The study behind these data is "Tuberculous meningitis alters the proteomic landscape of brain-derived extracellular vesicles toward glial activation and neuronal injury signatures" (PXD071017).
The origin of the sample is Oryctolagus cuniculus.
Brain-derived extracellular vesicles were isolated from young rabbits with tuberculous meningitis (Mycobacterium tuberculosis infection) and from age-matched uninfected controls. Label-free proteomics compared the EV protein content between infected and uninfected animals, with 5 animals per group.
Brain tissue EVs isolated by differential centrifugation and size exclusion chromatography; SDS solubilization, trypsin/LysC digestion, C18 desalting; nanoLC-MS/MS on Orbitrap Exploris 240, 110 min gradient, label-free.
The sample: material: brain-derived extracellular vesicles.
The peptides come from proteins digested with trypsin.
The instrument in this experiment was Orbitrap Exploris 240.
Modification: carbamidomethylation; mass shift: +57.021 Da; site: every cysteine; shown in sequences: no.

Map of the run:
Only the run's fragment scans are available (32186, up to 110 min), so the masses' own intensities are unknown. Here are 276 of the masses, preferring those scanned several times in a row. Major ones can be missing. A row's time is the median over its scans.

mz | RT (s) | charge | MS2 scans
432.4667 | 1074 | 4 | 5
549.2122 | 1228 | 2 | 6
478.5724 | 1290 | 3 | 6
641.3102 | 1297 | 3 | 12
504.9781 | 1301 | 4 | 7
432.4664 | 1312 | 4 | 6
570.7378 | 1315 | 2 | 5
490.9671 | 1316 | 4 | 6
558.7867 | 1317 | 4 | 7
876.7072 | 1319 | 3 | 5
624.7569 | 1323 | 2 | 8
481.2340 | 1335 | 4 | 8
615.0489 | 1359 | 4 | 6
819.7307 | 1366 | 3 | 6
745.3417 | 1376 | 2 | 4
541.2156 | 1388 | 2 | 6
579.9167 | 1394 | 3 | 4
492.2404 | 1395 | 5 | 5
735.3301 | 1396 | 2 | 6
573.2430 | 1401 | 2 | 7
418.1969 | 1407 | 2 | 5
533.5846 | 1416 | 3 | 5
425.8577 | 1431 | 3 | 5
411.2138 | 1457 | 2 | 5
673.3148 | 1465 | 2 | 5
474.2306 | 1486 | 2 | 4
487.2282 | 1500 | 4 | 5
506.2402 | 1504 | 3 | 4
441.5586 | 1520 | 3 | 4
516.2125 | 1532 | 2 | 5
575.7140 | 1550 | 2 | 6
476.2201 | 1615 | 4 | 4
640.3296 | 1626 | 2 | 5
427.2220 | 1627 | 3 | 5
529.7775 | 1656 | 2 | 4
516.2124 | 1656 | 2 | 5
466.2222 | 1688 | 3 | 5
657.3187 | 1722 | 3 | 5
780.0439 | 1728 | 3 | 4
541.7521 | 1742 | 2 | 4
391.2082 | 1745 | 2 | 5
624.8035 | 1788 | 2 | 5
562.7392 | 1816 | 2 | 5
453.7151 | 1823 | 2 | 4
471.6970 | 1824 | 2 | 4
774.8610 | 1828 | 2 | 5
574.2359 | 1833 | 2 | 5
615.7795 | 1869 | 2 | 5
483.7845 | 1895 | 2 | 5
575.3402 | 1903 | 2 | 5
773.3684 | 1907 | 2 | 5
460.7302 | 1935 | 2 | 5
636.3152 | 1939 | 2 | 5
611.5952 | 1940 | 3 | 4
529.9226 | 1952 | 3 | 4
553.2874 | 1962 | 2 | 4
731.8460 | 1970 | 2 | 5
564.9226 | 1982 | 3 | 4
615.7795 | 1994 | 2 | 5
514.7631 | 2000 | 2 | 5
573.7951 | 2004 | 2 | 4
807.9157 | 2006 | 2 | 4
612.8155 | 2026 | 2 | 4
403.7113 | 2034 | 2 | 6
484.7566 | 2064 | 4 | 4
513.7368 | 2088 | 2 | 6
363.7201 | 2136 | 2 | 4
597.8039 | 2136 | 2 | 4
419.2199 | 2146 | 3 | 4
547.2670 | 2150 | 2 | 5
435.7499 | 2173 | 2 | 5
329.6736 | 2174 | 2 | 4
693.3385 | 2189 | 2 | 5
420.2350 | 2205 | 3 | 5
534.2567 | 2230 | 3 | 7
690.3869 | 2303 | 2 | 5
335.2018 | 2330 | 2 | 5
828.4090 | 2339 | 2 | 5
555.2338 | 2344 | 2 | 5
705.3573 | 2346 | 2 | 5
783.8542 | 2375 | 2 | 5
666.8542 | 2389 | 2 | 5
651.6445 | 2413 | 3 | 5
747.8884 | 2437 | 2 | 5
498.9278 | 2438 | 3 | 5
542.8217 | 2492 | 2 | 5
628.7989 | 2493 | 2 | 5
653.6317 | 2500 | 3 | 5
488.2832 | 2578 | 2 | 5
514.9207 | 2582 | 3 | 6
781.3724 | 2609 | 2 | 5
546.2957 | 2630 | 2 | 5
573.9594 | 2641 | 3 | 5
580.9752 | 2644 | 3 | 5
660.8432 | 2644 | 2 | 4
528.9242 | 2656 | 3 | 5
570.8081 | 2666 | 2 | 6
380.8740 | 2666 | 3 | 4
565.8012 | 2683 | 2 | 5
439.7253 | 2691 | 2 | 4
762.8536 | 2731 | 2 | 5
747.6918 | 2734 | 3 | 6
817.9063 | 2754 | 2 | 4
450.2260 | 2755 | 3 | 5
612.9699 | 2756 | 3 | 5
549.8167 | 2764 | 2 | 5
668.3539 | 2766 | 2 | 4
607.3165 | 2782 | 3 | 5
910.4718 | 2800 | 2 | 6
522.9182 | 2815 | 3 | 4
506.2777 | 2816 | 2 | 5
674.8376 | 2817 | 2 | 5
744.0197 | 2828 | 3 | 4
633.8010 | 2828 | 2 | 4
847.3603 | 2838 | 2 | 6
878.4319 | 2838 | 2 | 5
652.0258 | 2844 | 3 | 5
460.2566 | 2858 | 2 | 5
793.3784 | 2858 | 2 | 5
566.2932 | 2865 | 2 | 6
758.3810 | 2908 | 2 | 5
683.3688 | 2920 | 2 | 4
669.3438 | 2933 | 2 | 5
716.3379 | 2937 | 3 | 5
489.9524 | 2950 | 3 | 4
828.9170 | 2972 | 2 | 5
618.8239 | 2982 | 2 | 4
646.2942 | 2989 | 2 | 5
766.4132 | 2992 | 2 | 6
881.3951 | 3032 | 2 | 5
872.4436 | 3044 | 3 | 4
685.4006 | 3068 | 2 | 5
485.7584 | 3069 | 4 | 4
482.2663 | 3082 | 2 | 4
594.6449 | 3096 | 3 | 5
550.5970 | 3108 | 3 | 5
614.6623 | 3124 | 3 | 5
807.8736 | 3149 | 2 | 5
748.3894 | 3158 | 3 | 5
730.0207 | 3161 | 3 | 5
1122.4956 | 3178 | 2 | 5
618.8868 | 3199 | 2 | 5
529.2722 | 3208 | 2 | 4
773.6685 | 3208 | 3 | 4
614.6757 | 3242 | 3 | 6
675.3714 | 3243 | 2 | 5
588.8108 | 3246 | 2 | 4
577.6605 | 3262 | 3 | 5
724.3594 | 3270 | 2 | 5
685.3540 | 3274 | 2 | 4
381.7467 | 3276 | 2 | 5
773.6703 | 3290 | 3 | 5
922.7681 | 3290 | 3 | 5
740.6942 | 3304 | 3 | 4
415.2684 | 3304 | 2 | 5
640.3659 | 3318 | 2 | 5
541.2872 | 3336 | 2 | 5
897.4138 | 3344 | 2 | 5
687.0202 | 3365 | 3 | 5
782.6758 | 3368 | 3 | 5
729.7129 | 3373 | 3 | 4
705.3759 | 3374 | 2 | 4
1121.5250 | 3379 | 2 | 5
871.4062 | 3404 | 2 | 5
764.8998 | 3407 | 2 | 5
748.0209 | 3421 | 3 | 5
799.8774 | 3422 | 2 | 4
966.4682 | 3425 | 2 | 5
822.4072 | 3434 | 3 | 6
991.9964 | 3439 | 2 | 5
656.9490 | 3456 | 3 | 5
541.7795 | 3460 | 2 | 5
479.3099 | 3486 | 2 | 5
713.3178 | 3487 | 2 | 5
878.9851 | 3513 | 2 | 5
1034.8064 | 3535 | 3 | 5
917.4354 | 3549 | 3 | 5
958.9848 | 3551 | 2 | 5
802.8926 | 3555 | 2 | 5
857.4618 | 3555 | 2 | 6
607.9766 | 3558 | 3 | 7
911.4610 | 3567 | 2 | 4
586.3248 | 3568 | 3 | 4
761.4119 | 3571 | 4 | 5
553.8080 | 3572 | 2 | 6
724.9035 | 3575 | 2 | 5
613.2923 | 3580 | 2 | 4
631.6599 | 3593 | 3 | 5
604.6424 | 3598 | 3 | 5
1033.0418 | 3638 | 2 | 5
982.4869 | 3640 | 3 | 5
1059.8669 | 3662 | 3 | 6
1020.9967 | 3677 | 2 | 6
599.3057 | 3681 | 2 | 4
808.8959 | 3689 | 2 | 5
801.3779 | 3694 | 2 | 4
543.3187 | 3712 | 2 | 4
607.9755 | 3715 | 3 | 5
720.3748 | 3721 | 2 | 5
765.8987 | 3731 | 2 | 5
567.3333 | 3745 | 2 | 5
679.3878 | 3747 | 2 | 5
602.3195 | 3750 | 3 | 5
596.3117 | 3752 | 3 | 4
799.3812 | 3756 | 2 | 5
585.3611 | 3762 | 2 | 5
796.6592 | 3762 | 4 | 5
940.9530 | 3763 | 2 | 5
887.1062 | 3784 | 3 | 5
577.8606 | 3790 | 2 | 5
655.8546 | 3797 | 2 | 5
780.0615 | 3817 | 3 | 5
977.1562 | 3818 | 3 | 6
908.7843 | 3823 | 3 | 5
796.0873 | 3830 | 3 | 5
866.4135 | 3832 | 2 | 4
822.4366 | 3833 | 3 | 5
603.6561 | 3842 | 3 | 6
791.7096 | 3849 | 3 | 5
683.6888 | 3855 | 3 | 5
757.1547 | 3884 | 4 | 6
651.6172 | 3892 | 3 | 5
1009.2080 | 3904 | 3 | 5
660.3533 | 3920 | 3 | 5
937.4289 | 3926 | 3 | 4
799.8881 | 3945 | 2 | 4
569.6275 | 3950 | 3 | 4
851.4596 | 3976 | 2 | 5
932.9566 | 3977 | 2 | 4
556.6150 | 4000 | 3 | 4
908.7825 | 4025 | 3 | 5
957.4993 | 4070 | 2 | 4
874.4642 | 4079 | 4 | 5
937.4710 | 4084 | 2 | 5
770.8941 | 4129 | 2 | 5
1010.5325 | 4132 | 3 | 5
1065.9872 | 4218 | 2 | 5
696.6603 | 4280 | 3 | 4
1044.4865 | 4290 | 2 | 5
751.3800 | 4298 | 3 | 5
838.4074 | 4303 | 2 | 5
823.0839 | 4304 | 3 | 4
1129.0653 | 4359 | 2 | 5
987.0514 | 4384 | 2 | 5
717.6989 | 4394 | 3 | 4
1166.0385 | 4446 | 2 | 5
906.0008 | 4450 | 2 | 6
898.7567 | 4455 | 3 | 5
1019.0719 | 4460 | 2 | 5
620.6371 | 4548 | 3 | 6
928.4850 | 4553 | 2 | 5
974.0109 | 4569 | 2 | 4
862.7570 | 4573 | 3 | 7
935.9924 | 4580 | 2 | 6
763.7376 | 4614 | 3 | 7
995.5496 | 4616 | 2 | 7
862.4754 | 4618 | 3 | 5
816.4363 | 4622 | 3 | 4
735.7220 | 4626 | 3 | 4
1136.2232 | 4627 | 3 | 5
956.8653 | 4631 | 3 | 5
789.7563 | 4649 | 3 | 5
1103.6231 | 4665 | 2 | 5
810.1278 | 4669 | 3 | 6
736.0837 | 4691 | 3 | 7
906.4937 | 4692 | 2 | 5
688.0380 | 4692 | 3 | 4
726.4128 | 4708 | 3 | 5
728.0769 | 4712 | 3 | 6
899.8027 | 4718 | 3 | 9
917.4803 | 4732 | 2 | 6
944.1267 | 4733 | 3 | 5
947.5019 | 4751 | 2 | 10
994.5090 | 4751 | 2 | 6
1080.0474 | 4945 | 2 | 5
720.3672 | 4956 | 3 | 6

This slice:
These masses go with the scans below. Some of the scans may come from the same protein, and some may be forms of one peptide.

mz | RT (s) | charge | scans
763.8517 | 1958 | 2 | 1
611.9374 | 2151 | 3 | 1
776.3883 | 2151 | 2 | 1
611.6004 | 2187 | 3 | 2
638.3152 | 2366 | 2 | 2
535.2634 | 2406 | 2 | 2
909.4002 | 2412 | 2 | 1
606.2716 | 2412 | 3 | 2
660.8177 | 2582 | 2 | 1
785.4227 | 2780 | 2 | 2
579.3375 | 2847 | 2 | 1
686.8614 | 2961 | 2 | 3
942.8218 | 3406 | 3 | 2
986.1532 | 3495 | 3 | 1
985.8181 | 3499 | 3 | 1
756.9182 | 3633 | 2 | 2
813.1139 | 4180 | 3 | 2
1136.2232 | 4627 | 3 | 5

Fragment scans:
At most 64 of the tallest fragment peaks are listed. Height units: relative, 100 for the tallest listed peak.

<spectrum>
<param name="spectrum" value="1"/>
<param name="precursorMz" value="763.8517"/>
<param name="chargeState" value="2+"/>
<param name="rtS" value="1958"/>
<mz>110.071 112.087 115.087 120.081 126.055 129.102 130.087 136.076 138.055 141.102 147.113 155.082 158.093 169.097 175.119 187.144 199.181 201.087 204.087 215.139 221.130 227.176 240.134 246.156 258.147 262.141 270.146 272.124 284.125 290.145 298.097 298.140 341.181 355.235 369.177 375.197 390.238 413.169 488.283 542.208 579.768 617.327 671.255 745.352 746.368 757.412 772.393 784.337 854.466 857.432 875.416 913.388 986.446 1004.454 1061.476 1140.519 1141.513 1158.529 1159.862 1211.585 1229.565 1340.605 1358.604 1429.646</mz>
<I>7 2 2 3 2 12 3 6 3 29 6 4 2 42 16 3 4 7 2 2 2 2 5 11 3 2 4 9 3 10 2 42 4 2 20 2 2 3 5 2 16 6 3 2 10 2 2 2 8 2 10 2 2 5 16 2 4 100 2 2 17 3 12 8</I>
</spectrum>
Top hit: PAEAPGEEEEIEAR
Posterior probability: 99%
Could also be: none found
Source protein: Microtubule-associated protein (MAP2, A0A5F9CBQ4)
Interpreted peaks: 112.087 (imm. R-17); 141.102 (a2); 155.082 (int PG); 158.093 (y1-17); 169.097 (b2); 175.119 (y1); 201.087 (int AE); 246.156 (y2); 270.146 (a3); 272.124 (int AEA); 284.125 (int PGE); 298.140 (b3); 341.181 (a4); 369.177 (b4); 375.197 (y3); 413.169 (int PGEE); 488.283 (y4); 542.208 (int PGEEE); 579.768 (y10^2); 617.327 (y5); 671.255 (int PGEEEE); 746.368 (y6); 875.416 (y7); 986.446 (y8-18); 1004.454 (y8); 1061.476 (y9); 1140.519 (y10-18); 1158.529 (y10); 1229.565 (y11); 1340.605 (y12-18); 1358.604 (y12); 1429.646 (y13)

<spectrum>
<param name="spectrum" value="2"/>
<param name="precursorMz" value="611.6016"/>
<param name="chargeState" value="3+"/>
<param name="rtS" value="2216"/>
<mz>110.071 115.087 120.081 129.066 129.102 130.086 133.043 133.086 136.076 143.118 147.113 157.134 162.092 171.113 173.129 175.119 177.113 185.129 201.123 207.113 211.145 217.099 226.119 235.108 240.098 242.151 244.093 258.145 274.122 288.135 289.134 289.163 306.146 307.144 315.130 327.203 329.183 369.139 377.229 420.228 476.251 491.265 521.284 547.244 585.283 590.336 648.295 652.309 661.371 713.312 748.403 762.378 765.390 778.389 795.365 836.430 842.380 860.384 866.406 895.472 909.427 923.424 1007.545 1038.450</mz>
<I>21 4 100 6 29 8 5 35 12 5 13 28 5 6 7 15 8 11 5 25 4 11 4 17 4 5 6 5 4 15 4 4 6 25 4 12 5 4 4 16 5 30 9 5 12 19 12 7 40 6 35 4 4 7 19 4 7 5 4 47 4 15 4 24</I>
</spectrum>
Top hit: TPQEADAFMGAEPGHM[+15.9949]K
Posterior probability: 85%
Could also be: something else - 15%
Source protein: Microtubule-associated protein (MAP2, A0A5F9CBQ4)
Interpreted peaks: 110.071 (imm. H); 120.081 (imm. F); 129.102 (y1-18); 130.086 (y1-17); 147.113 (y1); 171.113 (a2); 521.284 (y5-64); 585.283 (y5); 713.312 (b7); 778.389 (y8-64); 842.380 (y8); 860.384 (b8); 909.427 (y9-64)
Probably mixed in: ALDGAFTEENR (2+, m/z 611.79): 175.119 (y1); 185.129 (b2); 289.163 (y2); 547.244 (y4); 648.295 (y5); 795.365 (y6); 866.406 (y7); 923.424 (y8); 1038.450 (y9)

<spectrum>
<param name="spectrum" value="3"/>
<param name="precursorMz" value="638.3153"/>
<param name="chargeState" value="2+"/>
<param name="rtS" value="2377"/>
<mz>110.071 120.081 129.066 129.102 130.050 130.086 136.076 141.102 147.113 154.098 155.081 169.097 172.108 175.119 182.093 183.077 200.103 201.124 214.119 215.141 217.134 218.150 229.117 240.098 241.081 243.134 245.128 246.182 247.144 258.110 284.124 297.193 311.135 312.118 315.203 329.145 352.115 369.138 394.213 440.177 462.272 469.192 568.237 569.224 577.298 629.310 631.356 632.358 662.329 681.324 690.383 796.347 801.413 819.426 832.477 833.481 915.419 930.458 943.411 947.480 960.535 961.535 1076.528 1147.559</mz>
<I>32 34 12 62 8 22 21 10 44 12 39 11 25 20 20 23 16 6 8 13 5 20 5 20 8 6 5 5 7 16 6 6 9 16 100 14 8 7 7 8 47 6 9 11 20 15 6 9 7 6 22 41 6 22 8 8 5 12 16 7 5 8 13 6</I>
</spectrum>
Top hit: QAEQELDFPAK
Posterior probability: 99%
Could also be: none found
Source protein: Microtubule-associated protein (MAP2, A0A5F9CBQ4)
Interpreted peaks: 120.081 (imm. F); 129.102 (y1-18); 130.086 (y1-17); 141.102 (int PA-28); 147.113 (y1); 169.097 (int PA); 172.108 (a2); 182.093 (b2-18); 183.077 (b2-17); 200.103 (b2); 201.124 (y2-17); 215.141 (int EL-28); 217.134 (int FP-28); 218.150 (y2); 229.117 (int LD); 240.098 (int EQ-18); 243.134 (int EL); 245.128 (int FP); 258.110 (int EQ); 297.193 (y3-18); 311.135 (b3-18); 312.118 (b3-17); 315.203 (y3); 329.145 (b3); 440.177 (b4-17); 462.272 (y4); 568.237 (b5-18); 569.224 (b5-17); 577.298 (y5); 629.310 (parent-18^2); 681.324 (b6-18); 690.383 (y6); 796.347 (b7-18); 801.413 (y7-18); 819.426 (y7); 930.458 (y8-17); 943.411 (b8-18); 947.480 (y8); 1076.528 (y9); 1147.559 (y10)

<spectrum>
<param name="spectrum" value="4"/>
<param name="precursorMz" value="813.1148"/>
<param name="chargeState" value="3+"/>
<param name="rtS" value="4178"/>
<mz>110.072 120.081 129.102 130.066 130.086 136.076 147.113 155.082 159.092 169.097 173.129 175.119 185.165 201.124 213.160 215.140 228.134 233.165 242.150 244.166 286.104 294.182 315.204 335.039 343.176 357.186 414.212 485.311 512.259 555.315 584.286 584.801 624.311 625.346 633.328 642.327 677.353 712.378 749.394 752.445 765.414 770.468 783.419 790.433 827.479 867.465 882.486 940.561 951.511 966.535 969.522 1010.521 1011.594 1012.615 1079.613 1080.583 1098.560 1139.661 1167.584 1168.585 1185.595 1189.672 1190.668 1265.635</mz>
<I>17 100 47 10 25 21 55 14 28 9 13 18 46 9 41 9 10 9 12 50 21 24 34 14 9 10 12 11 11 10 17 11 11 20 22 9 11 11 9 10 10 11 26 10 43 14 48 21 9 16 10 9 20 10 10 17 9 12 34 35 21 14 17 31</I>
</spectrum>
Top hit: LFNHLSAVSESIQALGWVAVAPK
Posterior probability: 90%
Could also be: none found
Source protein: Adenylyl cyclase-associated protein (CAP1, G1T432)
Interpreted peaks: 110.072 (imm. H); 120.081 (imm. F); 129.102 (y1-18); 130.086 (y1-17); 147.113 (y1); 159.092 (imm. W); 169.097 (int AP); 173.129 (int LS-28); 201.124 (int LS); 233.165 (a2); 242.150 (int IQ); 244.166 (y2); 315.204 (y3); 343.176 (int GWV); 414.212 (int GWVA); 485.311 (y5); 512.259 (b4); 625.346 (b5); 712.378 (b6); 749.394 (b14^2); 765.414 (b7-18); 770.468 (y7); 783.419 (b7); 827.479 (y8); 882.486 (b8); 940.561 (y9); 951.511 (b9-18); 969.522 (b9); 1011.594 (y10); 1080.583 (y21-17^2); 1098.560 (b10); 1139.661 (y11); 1167.584 (b11-18); 1168.585 (b11-18 13C); 1185.595 (b11)

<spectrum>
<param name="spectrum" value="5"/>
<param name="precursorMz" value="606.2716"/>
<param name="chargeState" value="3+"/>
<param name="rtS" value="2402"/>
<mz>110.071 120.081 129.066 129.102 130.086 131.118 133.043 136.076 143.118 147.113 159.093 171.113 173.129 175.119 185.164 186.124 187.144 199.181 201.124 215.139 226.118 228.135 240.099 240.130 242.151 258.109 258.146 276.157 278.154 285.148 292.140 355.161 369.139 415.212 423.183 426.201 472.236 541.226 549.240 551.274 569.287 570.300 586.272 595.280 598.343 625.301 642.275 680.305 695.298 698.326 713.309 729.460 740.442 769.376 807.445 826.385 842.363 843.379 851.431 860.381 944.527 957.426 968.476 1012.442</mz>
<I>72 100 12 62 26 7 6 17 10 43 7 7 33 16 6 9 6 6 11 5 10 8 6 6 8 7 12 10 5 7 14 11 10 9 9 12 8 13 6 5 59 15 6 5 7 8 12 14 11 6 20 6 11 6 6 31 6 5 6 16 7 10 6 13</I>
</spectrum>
Against scan 2, the neutral mass is about 15.99 Da lighter. Recurring here: scan 2's b7, b8 and y1. Shifted by that mass: scan 2's y5 to 569.287, y8 to 826.385.
Top hit: TPQEADAFMGAEPGHMK
Posterior probability: 99%
Could also be: none found
Source protein: Microtubule-associated protein (MAP2, A0A5F9CBQ4)
Interpreted peaks: 110.071 (imm. H); 120.081 (imm. F); 129.066 (int GA); 129.102 (y1-18); 130.086 (y1-17); 147.113 (y1); 171.113 (a2); 226.118 (int PQ); 240.099 (int QE-18); 258.109 (int QE); 278.154 (y2); 285.148 (y5^2); 292.140 (int PGH); 355.161 (int PQE); 415.212 (y3); 423.183 (int PGHM); 426.201 (int PQEA); 472.236 (y4); 541.226 (int PQEAD); 569.287 (y5); 642.275 (b6); 695.298 (b7-18); 698.326 (y6); 713.309 (b7); 769.376 (y7); 826.385 (y8); 842.363 (b8-18); 860.381 (b8); 957.426 (y9)

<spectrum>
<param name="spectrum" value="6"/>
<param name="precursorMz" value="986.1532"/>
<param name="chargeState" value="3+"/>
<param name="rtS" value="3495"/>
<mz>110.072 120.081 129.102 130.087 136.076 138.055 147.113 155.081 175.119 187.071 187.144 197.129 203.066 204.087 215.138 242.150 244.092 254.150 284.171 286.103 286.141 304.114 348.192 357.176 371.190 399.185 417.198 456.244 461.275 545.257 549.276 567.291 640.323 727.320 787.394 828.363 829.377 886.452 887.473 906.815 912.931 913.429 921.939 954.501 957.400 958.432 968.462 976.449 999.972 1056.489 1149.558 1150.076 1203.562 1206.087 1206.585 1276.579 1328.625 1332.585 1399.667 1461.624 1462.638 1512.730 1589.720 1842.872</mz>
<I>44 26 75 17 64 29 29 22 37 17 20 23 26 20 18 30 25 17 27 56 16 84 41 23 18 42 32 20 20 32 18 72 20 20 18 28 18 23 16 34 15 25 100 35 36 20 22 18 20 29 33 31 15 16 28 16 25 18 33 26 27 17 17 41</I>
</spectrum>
Top hit: SDTLQIADLGVPGVKEEFVETCPGEHK as its M+1 isotope
Posterior probability: 99%
Could also be: none found
Source protein: Microtubule-associated protein (MAP2, A0A5F9CBQ4)
Interpreted peaks: 110.072 (imm. H); 120.081 (imm. F); 129.102 (y1-18); 130.087 (y1-17); 147.113 (y1); 155.081 (int PG); 187.071 (int AD); 187.144 (int TL-28); 197.129 (int VP); 203.066 (b2); 215.138 (int TL); 242.150 (int LQ); 254.150 (int GVP); 284.171 (y2); 286.103 (b3-18); 286.141 (int DLG); 304.114 (b3); 357.176 (int ADLG); 399.185 (b4-18); 417.198 (b4); 545.257 (b5); 549.276 (y5-18); 567.291 (y5); 640.323 (b6-18); 727.320 (y6); 828.363 (y7); 912.931 (y16-18^2); 913.429 (y16-17^2); 921.939 (y16^2); 957.400 (y8); 999.972 (y18^2); 1056.489 (y9); 1149.558 (y21^2); 1203.562 (y10); 1206.087 (y22^2); 1206.585 (y22^2 13C); 1332.585 (y11); 1461.624 (y12); 1462.638 (y12 13C); 1589.720 (y13); 1842.872 (y16)

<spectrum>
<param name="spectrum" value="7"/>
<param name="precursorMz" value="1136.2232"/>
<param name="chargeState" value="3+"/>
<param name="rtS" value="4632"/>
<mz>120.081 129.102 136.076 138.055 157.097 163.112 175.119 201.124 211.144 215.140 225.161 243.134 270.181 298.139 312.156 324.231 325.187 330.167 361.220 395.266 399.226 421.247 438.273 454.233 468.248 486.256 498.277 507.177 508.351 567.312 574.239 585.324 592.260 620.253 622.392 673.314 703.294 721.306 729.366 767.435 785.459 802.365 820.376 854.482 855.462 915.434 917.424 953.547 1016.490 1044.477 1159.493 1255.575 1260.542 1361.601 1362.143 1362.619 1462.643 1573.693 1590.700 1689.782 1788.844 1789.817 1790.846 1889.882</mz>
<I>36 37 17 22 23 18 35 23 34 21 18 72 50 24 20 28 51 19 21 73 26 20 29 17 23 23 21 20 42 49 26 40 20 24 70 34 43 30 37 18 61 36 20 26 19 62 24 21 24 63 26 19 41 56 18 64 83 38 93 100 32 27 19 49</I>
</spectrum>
Top hit: GVIESVVTIEDDFITVVQTTTDEGESGSHSVR
Posterior probability: 99%
Could also be: none found
Source protein: Microtubule-associated protein (MAP2, A0A5F9CBQ4)
Interpreted peaks: 120.081 (imm. F); 129.102 (a2); 157.097 (b2); 175.119 (y1); 201.124 (int VT); 215.140 (int TI); 243.134 (int IE); 270.181 (b3); 312.156 (int IES-18); 330.167 (int IES); 361.220 (y3); 399.226 (b4); 468.248 (b5-18); 486.256 (b5); 498.277 (y4); 507.177 (int EDDF); 567.312 (b6-18); 585.324 (b6); 729.366 (y7); 767.435 (b8-18); 915.434 (y9); 1044.477 (y10); 1159.493 (y11); 1260.542 (y12); 1361.601 (y13); 1362.143 (y25^2); 1462.643 (y14); 1573.693 (y15-17); 1590.700 (y15); 1689.782 (y16); 1788.844 (y17); 1889.882 (y18)

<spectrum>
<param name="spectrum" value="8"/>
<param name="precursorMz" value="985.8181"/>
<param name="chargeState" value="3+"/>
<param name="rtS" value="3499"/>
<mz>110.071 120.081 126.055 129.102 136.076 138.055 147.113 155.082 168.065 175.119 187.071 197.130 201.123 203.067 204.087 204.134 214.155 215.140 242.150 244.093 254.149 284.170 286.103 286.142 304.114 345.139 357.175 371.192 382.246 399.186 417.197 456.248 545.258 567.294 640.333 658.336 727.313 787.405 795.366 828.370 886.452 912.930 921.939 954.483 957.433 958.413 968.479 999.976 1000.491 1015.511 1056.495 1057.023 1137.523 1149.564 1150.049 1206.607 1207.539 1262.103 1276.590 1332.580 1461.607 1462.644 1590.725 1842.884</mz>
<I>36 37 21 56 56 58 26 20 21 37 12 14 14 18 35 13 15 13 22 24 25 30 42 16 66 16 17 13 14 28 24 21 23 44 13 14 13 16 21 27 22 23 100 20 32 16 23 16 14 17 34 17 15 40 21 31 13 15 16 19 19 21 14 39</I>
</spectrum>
Top hit: SDTLQIADLGVPGVKEEFVETCPGEHK
Posterior probability: 99%
Could also be: none found
Source protein: Microtubule-associated protein (MAP2, A0A5F9CBQ4)
Interpreted peaks: 110.071 (imm. H); 120.081 (imm. F); 129.102 (y1-18); 147.113 (y1); 155.082 (int PG); 187.071 (int AD); 197.130 (int VP); 203.067 (b2); 214.155 (int LQ-28); 215.140 (int TL); 242.150 (int LQ); 254.149 (int GVP); 284.170 (y2); 286.103 (b3-18); 286.142 (int DLG); 304.114 (b3); 357.175 (int ADLG); 382.246 (int PGVK); 399.186 (b4-18); 417.197 (b4); 545.258 (b5); 567.294 (y5); 640.333 (b6-18); 658.336 (b6); 727.313 (y6); 795.366 (y13^2); 828.370 (y7); 912.930 (y16-18^2); 921.939 (y16^2); 999.976 (y18^2); 1056.495 (y9); 1149.564 (y21^2); 1332.580 (y11); 1461.607 (y12); 1842.884 (y16)

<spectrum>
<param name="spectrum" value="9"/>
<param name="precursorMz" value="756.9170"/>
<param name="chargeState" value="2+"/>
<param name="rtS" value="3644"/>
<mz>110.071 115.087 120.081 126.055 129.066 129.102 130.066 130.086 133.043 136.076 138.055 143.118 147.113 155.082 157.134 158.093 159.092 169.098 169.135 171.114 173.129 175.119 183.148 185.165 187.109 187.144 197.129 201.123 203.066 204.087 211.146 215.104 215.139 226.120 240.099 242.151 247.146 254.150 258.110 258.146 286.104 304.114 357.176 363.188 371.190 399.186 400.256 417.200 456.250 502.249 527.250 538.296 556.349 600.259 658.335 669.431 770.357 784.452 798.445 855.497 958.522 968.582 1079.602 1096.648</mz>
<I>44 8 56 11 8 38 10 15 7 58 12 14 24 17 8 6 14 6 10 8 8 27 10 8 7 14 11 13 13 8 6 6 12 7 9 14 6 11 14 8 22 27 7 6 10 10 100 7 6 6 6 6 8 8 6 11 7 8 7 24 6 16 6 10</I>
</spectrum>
Compared with scan 8, the neutral mass is about 1442.61 Da lighter. Recurring here: that scan's b2, b3, b4, b6 and y1.
Top hit: SDTLQIADLGVPGVK
Posterior probability: 99%
Could also be: none found
Source protein: Microtubule-associated protein (MAP2, A0A5F9CBQ4)
Interpreted peaks: 129.102 (y1-18); 130.086 (y1-17); 147.113 (y1); 203.066 (b2); 254.150 (int GVP); 286.104 (b3-18); 304.114 (b3); 357.176 (int ADLG); 399.186 (b4-18); 400.256 (y4); 417.200 (b4); 527.250 (b5-18); 556.349 (y6); 658.335 (b6); 669.431 (y7); 784.452 (y8); 855.497 (y9); 968.582 (y10); 1079.602 (y11-17); 1096.648 (y11)

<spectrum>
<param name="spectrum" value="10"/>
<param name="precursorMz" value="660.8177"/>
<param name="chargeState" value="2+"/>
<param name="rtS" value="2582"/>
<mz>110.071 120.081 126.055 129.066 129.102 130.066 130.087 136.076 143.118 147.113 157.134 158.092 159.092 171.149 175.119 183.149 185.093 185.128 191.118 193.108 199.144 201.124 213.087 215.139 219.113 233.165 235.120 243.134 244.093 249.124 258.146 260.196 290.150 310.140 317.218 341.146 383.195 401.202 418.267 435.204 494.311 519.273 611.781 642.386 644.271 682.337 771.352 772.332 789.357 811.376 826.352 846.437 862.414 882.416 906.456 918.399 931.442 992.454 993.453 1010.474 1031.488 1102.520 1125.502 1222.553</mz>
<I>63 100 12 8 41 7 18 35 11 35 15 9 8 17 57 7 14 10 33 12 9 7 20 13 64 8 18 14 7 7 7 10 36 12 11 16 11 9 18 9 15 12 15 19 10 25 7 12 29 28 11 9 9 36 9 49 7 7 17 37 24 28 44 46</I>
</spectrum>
Top hit: FAALEQPEMER
Posterior probability: 99%
Could also be: none found
Source protein: Microtubule-associated protein (MAP2, A0A5F9CBQ4)
Interpreted peaks: 120.081 (imm. F); 158.092 (y1-17); 175.119 (y1); 191.118 (a2); 219.113 (b2); 290.150 (b3); 435.204 (y3); 644.271 (y5-17); 771.352 (y6-18); 772.332 (y6-17); 789.357 (y6); 918.399 (y7); 1031.488 (y8); 1102.520 (y9)

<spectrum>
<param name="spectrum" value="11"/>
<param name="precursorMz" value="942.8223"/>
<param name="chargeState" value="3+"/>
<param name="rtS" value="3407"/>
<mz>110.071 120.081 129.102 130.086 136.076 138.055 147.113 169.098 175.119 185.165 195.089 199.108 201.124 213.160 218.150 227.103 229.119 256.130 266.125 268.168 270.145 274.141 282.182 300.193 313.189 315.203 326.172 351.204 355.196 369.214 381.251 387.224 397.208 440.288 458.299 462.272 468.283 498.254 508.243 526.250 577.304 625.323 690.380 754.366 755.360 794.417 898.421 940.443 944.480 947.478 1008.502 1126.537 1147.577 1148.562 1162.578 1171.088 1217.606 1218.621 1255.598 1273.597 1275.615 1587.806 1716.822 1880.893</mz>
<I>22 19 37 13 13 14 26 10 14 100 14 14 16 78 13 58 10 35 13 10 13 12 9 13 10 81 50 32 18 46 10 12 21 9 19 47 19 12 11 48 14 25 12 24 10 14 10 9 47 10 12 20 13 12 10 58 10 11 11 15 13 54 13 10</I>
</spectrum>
Compared with scan 3, the neutral mass is about 1550.83 Da heavier. Shared peaks include scan 3's y1, y2, y3, y4, y5, y6, y8 and y10.
Top hit: VLSSVPEVAEVEPSKQAEQELDFPAK
Posterior probability: 99%
Could also be: none found
Source protein: Microtubule-associated protein (MAP2, A0A5F9CBQ4)
Interpreted peaks: 120.081 (imm. F); 129.102 (y1-18); 130.086 (y1-17); 147.113 (y1); 169.098 (int PA); 185.165 (a2); 199.108 (int PE-28); 201.124 (y2-17); 213.160 (b2); 218.150 (y2); 227.103 (int PE); 229.119 (int EV); 256.130 (int SSV-18); 274.141 (int SSV); 282.182 (b3-18); 300.193 (b3); 313.189 (int PSK); 315.203 (y3); 326.172 (int VPE); 369.214 (b4-18); 387.224 (b4); 397.208 (int PEVA); 462.272 (y4); 468.283 (b5-18); 526.250 (int PEVAE); 577.304 (y5); 625.323 (int PEVAEV); 690.380 (y6); 794.417 (y14^2); 947.478 (y8); 1008.502 (y18^2); 1147.577 (y10); 1162.578 (y21-17^2); 1171.088 (y21^2); 1255.598 (y23-17^2); 1275.615 (y11); 1587.806 (y14); 1716.822 (y15)

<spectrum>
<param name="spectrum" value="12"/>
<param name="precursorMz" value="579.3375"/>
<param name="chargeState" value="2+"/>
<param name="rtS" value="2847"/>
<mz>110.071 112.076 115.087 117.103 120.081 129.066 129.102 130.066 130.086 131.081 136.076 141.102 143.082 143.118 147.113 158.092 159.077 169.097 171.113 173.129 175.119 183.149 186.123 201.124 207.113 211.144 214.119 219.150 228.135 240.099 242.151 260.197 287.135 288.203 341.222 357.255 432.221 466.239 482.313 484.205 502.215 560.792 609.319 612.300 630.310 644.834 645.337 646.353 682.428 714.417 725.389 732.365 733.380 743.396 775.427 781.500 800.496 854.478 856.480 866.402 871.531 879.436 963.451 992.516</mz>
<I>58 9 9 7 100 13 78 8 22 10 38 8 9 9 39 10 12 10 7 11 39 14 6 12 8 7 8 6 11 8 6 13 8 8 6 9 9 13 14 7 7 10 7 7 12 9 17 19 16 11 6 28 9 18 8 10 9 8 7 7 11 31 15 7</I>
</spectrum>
Top hit: no confident match
Part of the spectrum fits: KIDGDTIIFSNVQER (3+, m/z 578.97): 175.119 (y1); 432.221 (y3); 630.310 (b6); 732.365 (y6); 743.396 (b7); 856.480 (b8); 879.436 (y7); 992.516 (y8)

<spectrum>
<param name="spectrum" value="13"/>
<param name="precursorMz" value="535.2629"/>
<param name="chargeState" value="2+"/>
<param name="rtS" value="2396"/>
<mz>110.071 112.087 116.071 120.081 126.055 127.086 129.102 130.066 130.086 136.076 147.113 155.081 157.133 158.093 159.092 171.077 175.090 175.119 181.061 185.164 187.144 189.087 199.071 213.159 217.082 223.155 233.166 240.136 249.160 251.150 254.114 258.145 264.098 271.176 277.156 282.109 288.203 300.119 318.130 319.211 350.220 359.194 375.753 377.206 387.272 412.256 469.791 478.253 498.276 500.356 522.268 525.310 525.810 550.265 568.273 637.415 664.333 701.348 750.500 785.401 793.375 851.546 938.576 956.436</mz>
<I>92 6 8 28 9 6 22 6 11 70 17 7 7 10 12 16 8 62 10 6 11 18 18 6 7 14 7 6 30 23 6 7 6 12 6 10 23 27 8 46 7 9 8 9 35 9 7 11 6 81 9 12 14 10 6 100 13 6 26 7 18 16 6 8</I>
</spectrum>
Top hit: LYEWTTEK
Posterior probability: 99%
Could also be: none found
Source protein: DNA damage-binding protein 1 (DDB1, G1SFV7)
Interpreted peaks: 129.102 (y1-18); 130.086 (y1-17); 136.076 (imm. Y); 147.113 (y1); 159.092 (imm. W); 249.160 (a2); 258.145 (y2-18); 277.156 (b2); 359.194 (y3-18); 377.206 (y3); 478.253 (y4); 664.333 (y5); 793.375 (y6); 956.436 (y7)

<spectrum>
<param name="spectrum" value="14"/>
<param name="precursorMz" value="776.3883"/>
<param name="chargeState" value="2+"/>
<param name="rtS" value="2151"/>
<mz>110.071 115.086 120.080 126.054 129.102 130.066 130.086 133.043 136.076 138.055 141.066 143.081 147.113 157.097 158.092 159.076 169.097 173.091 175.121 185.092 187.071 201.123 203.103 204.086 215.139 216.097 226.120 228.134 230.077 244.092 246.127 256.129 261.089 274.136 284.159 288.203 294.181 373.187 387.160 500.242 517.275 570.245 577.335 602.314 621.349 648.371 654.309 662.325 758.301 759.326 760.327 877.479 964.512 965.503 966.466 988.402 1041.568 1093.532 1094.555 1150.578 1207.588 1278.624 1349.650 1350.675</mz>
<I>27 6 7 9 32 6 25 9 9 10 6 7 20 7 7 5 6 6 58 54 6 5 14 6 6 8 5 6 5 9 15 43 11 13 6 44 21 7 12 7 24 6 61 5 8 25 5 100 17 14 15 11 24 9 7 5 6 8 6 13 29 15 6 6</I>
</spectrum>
Top hit: TTAAGGESTQAPSVFK
Posterior probability: 99%
Could also be: none found
Source protein: Microtubule-associated protein (MAP2, A0A5F9CBQ4)
Interpreted peaks: 120.080 (imm. F); 129.102 (y1-18); 130.086 (y1-17); 147.113 (y1); 185.092 (b2-18); 203.103 (b2); 244.092 (int GGE); 256.129 (b3-18); 274.136 (b3); 284.159 (int PSV); 294.181 (y2); 570.245 (b7-18); 577.335 (y5); 648.371 (y6); 877.479 (y8); 964.512 (y9); 1150.578 (y11); 1207.588 (y12); 1278.624 (y13)

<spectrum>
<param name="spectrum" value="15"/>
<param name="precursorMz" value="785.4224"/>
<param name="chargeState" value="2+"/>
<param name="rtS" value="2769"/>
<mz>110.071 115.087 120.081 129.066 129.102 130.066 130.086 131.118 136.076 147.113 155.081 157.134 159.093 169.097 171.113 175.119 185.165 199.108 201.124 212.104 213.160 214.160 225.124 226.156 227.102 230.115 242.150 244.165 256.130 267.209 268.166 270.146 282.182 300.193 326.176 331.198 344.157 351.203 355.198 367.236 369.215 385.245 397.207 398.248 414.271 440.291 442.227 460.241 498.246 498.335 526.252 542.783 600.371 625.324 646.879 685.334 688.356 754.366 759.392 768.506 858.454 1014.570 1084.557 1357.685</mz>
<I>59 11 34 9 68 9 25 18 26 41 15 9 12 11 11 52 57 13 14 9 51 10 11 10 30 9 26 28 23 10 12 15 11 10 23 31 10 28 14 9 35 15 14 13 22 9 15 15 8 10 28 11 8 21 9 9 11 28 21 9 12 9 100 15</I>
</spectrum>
Relative to scan 11, the neutral mass is about 1256.61 Da lighter. Recurring here: scan 11's b2, b3 and y1. Moved by the same mass, divided by the ion's charge: scan 11's y14 to 331.198 (y3 here), y21^2 to 542.783 (y10^2 here).
Top hit: VLSSVPEVAEVEPSK
Posterior probability: 95%
Could also be: VLSSVPEVAEVESPK - 5%
Source protein: Microtubule-associated protein (MAP2, A0A5F9CBQ4)
Interpreted peaks under the best match: 129.102 (y1-18); 130.086 (y1-17); 147.113 (y1); 185.165 (a2); 213.160 (b2); 282.182 (b3-18); 300.193 (b3); 331.198 (y3); 369.215 (b4-18); 397.207 (int PEVA); 442.227 (y4-18); 460.241 (y4); 526.252 (int PEVAE); 542.783 (y10^2); 625.324 (int PEVAEV); 688.356 (y6); 759.392 (y7); 858.454 (y8); 1084.557 (y10); 1357.685 (y13)

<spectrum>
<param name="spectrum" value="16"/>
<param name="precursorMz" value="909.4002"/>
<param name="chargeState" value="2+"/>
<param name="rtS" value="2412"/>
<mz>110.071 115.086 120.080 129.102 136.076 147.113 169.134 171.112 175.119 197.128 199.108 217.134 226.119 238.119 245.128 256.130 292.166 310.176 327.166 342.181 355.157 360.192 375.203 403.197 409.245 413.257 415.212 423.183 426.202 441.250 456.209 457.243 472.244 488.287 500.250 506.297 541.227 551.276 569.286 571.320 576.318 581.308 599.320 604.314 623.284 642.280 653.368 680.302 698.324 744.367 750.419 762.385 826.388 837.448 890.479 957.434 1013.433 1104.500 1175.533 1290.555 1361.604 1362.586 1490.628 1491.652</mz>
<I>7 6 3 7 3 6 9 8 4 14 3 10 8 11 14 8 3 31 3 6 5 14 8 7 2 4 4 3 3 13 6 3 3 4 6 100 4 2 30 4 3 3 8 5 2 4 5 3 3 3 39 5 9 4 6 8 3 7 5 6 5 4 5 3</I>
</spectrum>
Top hit: TPQEADAFMGAEPGHMK as its M+1 isotope
Posterior probability: 99%
Could also be: none found
Source protein: Microtubule-associated protein (MAP2, A0A5F9CBQ4)
Interpreted peaks: 110.071 (imm. H); 120.080 (imm. F); 129.102 (y1-18); 147.113 (y1); 171.112 (a2); 199.108 (b2); 327.166 (b3); 415.212 (y3); 423.183 (int PGHM); 456.209 (b4); 541.227 (int PQEAD); 569.286 (y5); 642.280 (b6); 698.324 (y6); 826.388 (y8); 957.434 (y9); 1104.500 (y10); 1175.533 (y11); 1290.555 (y12); 1361.604 (y13); 1490.628 (y14)

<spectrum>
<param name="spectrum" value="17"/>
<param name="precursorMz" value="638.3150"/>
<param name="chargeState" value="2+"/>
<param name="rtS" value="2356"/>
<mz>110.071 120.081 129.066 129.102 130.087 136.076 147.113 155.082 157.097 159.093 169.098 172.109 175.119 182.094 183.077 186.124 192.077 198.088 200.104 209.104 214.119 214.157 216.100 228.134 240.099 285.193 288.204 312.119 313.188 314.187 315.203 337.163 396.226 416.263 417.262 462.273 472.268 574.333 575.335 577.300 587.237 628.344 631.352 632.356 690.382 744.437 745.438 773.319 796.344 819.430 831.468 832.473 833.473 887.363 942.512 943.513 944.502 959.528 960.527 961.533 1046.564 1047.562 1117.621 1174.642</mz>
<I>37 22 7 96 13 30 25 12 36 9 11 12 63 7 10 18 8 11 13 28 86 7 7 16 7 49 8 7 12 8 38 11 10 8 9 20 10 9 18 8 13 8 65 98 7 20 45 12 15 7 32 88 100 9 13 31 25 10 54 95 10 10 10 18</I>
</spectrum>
Same precursor as scan 3 and at about the same time. The peaks in common include scan 3's b2, y1, y3, y4, y5, y6 and y7.
Top hit: QAEQELDFPAK
Posterior probability: 90%
Could also be: none found
Source protein: Microtubule-associated protein (MAP2, A0A5F9CBQ4)
Interpreted peaks: 120.081 (imm. F); 129.102 (y1-18); 130.087 (y1-17); 147.113 (y1); 172.109 (a2); 182.094 (b2-18); 183.077 (b2-17); 200.104 (b2); 312.119 (b3-17); 315.203 (y3); 462.273 (y4); 577.300 (y5); 690.382 (y6); 796.344 (b7-18); 819.430 (y7)
Probably mixed in: AHQLVMEGYNWCHDR (3+, m/z 639.28): 175.119 (y1); 209.104 (b2); 337.163 (b3); 587.237 (y4); 773.319 (y5); 887.363 (y6)

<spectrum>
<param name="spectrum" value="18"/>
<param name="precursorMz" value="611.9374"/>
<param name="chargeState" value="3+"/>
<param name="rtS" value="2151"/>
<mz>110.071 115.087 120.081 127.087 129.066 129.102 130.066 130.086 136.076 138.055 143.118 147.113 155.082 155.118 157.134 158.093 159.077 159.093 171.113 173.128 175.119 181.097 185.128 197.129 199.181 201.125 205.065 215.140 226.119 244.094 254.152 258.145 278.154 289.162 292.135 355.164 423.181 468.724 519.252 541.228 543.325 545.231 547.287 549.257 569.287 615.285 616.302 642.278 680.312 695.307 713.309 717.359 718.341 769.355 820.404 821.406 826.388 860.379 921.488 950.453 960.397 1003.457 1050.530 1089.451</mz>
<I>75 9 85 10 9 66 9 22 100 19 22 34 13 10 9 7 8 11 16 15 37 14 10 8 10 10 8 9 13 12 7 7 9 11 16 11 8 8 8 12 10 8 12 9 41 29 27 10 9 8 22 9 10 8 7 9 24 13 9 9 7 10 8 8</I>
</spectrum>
Top hit: TPQEADAFM[+15.9949]GAEPGHMK as its M+1 isotope
Posterior probability: 99%
Could also be: none found
Source protein: Microtubule-associated protein (MAP2, A0A5F9CBQ4)
Interpreted peaks: 110.071 (imm. H); 120.081 (imm. F); 129.102 (y1-18); 130.086 (y1-17); 147.113 (y1); 171.113 (a2); 181.097 (b2-18); 278.154 (y2); 355.164 (int PQE); 423.181 (int PGHM); 541.228 (int PQEAD); 569.287 (y5); 642.278 (b6); 680.312 (y6-18); 713.309 (b7); 826.388 (y8); 860.379 (b8)

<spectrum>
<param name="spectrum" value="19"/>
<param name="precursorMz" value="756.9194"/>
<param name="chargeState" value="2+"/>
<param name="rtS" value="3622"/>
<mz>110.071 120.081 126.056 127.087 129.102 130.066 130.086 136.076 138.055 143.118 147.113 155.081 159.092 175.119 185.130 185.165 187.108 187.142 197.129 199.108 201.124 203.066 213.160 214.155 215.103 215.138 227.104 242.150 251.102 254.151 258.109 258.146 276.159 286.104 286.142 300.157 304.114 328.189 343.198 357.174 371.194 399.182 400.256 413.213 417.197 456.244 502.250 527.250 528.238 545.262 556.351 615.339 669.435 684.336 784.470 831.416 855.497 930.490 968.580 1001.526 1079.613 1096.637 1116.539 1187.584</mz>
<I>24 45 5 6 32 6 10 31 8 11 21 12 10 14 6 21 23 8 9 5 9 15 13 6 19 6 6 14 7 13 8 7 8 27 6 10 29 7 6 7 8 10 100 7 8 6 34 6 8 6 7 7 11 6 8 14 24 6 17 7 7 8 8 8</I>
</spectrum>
Same precursor as scan 9 and at about the same time. The peaks in common include scan 9's y1, y4, y6, y7, y8, y9, y10 and y11.
Top hit: SDTLQIADLGVPGVK
Posterior probability: 99%
Could also be: none found
Source protein: Microtubule-associated protein (MAP2, A0A5F9CBQ4)
Interpreted peaks: 129.102 (y1-18); 130.086 (y1-17); 147.113 (y1); 203.066 (b2); 254.151 (int GVP); 286.104 (b3-18); 286.142 (int DLG); 300.157 (int IAD); 304.114 (b3); 343.198 (int TLQ); 399.182 (b4-18); 400.256 (y4); 417.197 (b4); 527.250 (b5-18); 528.238 (b5-17); 545.262 (b5); 556.351 (y6); 669.435 (y7); 784.470 (y8); 855.497 (y9); 968.580 (y10); 1079.613 (y11-17); 1096.637 (y11)
Probably mixed in: DVLADAVSELPEEK (2+, m/z 757.88): 215.103 (b2); 328.189 (b3); 502.250 (y4); 615.339 (y5); 831.416 (y7); 1116.539 (y10); 1187.584 (y11)

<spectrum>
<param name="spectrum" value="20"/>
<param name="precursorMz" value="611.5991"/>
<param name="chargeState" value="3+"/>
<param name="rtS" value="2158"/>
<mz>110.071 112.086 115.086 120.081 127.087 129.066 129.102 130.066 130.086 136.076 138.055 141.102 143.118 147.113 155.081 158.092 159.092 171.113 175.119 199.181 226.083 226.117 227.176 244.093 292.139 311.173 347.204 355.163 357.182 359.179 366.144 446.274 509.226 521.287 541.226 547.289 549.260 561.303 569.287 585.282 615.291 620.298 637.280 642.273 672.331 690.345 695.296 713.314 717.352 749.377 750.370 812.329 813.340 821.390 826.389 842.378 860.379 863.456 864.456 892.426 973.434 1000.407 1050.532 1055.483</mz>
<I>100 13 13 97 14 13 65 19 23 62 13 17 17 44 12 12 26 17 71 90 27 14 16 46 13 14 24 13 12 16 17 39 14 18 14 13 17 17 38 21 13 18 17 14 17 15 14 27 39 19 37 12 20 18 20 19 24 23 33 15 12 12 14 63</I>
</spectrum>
Same precursor as scan 2. A modification may sit on another residue here, which would move the fragments between the two sites. Shared peaks include scan 2's b7, b8 and y1.
Top hit: TPQEADAFM[+15.9949]GAEPGHMK
Posterior probability: 85%
Could also be: something else - 15%
Source protein: Microtubule-associated protein (MAP2, A0A5F9CBQ4)
Interpreted peaks: 110.071 (imm. H); 120.081 (imm. F); 129.102 (y1-18); 130.086 (y1-17); 147.113 (y1); 171.113 (a2); 292.139 (int PGH); 355.163 (int PQE); 541.226 (int PQEAD); 569.287 (y5); 642.273 (b6); 695.296 (b7-18); 713.314 (b7); 826.389 (y8); 860.379 (b8); 973.434 (y9)

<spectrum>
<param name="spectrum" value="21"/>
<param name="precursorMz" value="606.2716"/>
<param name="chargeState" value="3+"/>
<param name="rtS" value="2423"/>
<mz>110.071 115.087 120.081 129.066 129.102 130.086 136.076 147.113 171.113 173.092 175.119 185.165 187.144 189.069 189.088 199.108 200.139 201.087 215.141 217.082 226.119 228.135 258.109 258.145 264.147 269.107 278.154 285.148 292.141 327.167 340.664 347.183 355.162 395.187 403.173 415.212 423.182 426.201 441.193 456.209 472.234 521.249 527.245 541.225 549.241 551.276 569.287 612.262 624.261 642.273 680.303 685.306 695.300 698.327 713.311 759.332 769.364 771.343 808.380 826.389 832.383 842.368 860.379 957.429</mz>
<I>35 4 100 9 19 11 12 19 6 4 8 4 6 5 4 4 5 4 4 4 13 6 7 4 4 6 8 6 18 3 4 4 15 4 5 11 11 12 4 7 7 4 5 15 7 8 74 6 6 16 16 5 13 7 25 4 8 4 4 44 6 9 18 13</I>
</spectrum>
Same precursor as scan 5 and at about the same time. Recurring here: scan 5's y3, y4, y5, y5^2, y6, y7, y8 and y9.
Top hit: TPQEADAFMGAEPGHMK
Posterior probability: 98%
Could also be: none found
Source protein: Microtubule-associated protein (MAP2, A0A5F9CBQ4)
Interpreted peaks: 110.071 (imm. H); 120.081 (imm. F); 129.066 (int GA); 129.102 (y1-18); 130.086 (y1-17); 147.113 (y1); 171.113 (a2); 173.092 (int EA-28); 189.069 (int MG); 199.108 (b2); 201.087 (int EA); 226.119 (int PQ); 258.109 (int QE); 269.107 (int HM); 278.154 (y2); 285.148 (y5^2); 292.141 (int PGH); 327.167 (b3); 340.664 (y6-18^2); 355.162 (int PQE); 415.212 (y3); 423.182 (int PGHM); 426.201 (int PQEA); 456.209 (b4); 472.234 (y4); 527.245 (b5); 541.225 (int PQEAD); 569.287 (y5); 612.262 (int PQEADA); 624.261 (b6-18); 642.273 (b6); 695.300 (b7-18); 698.327 (y6); 713.311 (b7); 769.364 (y7); 808.380 (y8-18); 826.389 (y8); 832.383 (a8); 842.368 (b8-18); 860.379 (b8); 957.429 (y9)

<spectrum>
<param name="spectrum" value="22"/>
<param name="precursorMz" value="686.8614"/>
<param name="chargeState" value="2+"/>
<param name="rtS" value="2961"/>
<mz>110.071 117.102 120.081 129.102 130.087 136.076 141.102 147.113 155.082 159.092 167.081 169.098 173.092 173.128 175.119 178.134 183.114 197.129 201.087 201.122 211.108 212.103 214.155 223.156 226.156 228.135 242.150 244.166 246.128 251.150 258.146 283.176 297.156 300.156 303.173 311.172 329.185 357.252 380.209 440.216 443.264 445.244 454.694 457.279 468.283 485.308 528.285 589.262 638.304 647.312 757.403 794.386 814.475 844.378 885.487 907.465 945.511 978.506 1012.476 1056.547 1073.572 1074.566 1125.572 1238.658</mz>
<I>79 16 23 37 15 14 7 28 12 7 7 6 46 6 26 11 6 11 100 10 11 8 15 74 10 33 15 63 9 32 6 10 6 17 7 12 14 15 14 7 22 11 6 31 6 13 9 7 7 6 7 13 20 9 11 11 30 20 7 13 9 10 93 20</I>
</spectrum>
Top hit: AEVQMESIQLPK
Posterior probability: 99%
Could also be: none found
Source protein: Microtubule-associated protein (MAP2, A0A5F9CBQ4)
Interpreted peaks: 129.102 (y1-18); 130.087 (y1-17); 147.113 (y1); 173.092 (a2); 201.087 (b2); 226.156 (y2-18); 244.166 (y2); 300.156 (b3); 311.172 (int SIQ-18); 329.185 (int SIQ); 357.252 (y3); 468.283 (y4-17); 485.308 (y4); 528.285 (y9-18^2); 814.475 (y7); 945.511 (y8); 1056.547 (y9-17); 1073.572 (y9); 1074.566 (y9 13C)

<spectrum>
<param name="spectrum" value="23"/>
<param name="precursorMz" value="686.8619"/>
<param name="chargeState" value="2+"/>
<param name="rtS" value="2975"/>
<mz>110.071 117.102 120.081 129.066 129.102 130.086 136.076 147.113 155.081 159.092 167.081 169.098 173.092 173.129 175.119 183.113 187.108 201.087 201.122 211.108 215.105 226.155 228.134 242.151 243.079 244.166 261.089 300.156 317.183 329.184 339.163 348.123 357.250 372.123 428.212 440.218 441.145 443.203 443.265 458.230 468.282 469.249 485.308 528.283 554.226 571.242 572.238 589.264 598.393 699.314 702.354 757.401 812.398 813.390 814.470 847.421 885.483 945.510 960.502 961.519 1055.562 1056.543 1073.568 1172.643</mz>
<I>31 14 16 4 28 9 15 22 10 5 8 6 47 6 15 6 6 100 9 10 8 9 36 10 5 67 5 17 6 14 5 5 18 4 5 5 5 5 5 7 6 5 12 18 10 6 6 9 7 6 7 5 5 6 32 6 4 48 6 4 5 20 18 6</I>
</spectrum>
Same precursor as scan 22 and at about the same time. Shared peaks include that scan's b3, y1, y2, y3, y4, y7, y8 and y9.
Top hit: AEVQMESIQLPK
Posterior probability: 99%
Could also be: none found
Source protein: Microtubule-associated protein (MAP2, A0A5F9CBQ4)
Interpreted peaks: 129.102 (y1-18); 130.086 (y1-17); 147.113 (y1); 173.092 (a2); 173.129 (int SI-28); 183.113 (int SI-18); 201.087 (b2); 201.122 (int SI); 226.155 (y2-18); 228.134 (int VQ); 242.151 (int IQ); 243.079 (int ME-18); 244.166 (y2); 261.089 (int ME); 300.156 (b3); 329.184 (int SIQ); 348.123 (int MES); 357.250 (y3); 428.212 (b4); 468.282 (y4-17); 485.308 (y4); 528.283 (y9-18^2); 598.393 (y5); 814.470 (y7); 945.510 (y8); 1055.562 (y9-18); 1056.543 (y9-17); 1073.568 (y9); 1172.643 (y10)

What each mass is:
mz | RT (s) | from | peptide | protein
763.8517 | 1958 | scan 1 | PAEAPGEEEEIEAR | MAP2
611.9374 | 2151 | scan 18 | TPQEADAFM[+15.9949]GAEPGHMK as its M+1 isotope | MAP2
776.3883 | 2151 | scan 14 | TTAAGGESTQAPSVFK | MAP2
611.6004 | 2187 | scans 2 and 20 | TPQEADAFM[+15.9949]GAEPGHMK | MAP2
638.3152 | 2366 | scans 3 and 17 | QAEQELDFPAK | MAP2
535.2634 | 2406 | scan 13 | LYEWTTEK | DDB1
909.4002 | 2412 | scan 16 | TPQEADAFMGAEPGHMK as its M+1 isotope | MAP2
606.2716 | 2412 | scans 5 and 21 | TPQEADAFMGAEPGHMK | MAP2
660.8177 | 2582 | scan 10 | FAALEQPEMER | MAP2
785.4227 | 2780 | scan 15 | VLSSVPEVAEVEPSK | MAP2
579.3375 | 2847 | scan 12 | no label | -
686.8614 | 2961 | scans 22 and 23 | AEVQMESIQLPK | MAP2
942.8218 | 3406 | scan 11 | VLSSVPEVAEVEPSKQAEQELDFPAK | MAP2
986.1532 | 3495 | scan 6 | SDTLQIADLGVPGVKEEFVETCPGEHK as its M+1 isotope | MAP2
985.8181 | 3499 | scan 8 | SDTLQIADLGVPGVKEEFVETCPGEHK | MAP2
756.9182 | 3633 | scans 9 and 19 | SDTLQIADLGVPGVK | MAP2
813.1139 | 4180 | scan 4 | LFNHLSAVSESIQALGWVAVAPK | CAP1
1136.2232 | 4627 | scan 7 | GVIESVVTIEDDFITVVQTTTDEGESGSHSVR | MAP2

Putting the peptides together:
- Scans 1, 2, 3, 5, 6, 7, 8, 9, 10, 11, 14, 15, 16, 17, 18, 19, 20, 21, 22 and 23: 11 peptides of Microtubule-associated protein (MAP2, A0A5F9CBQ4). These scans cover residues 1021-1046, 1091-1107, 1197-1208, 1236-1249, 1259-1328 and 1513-1528 of its 1921 residues.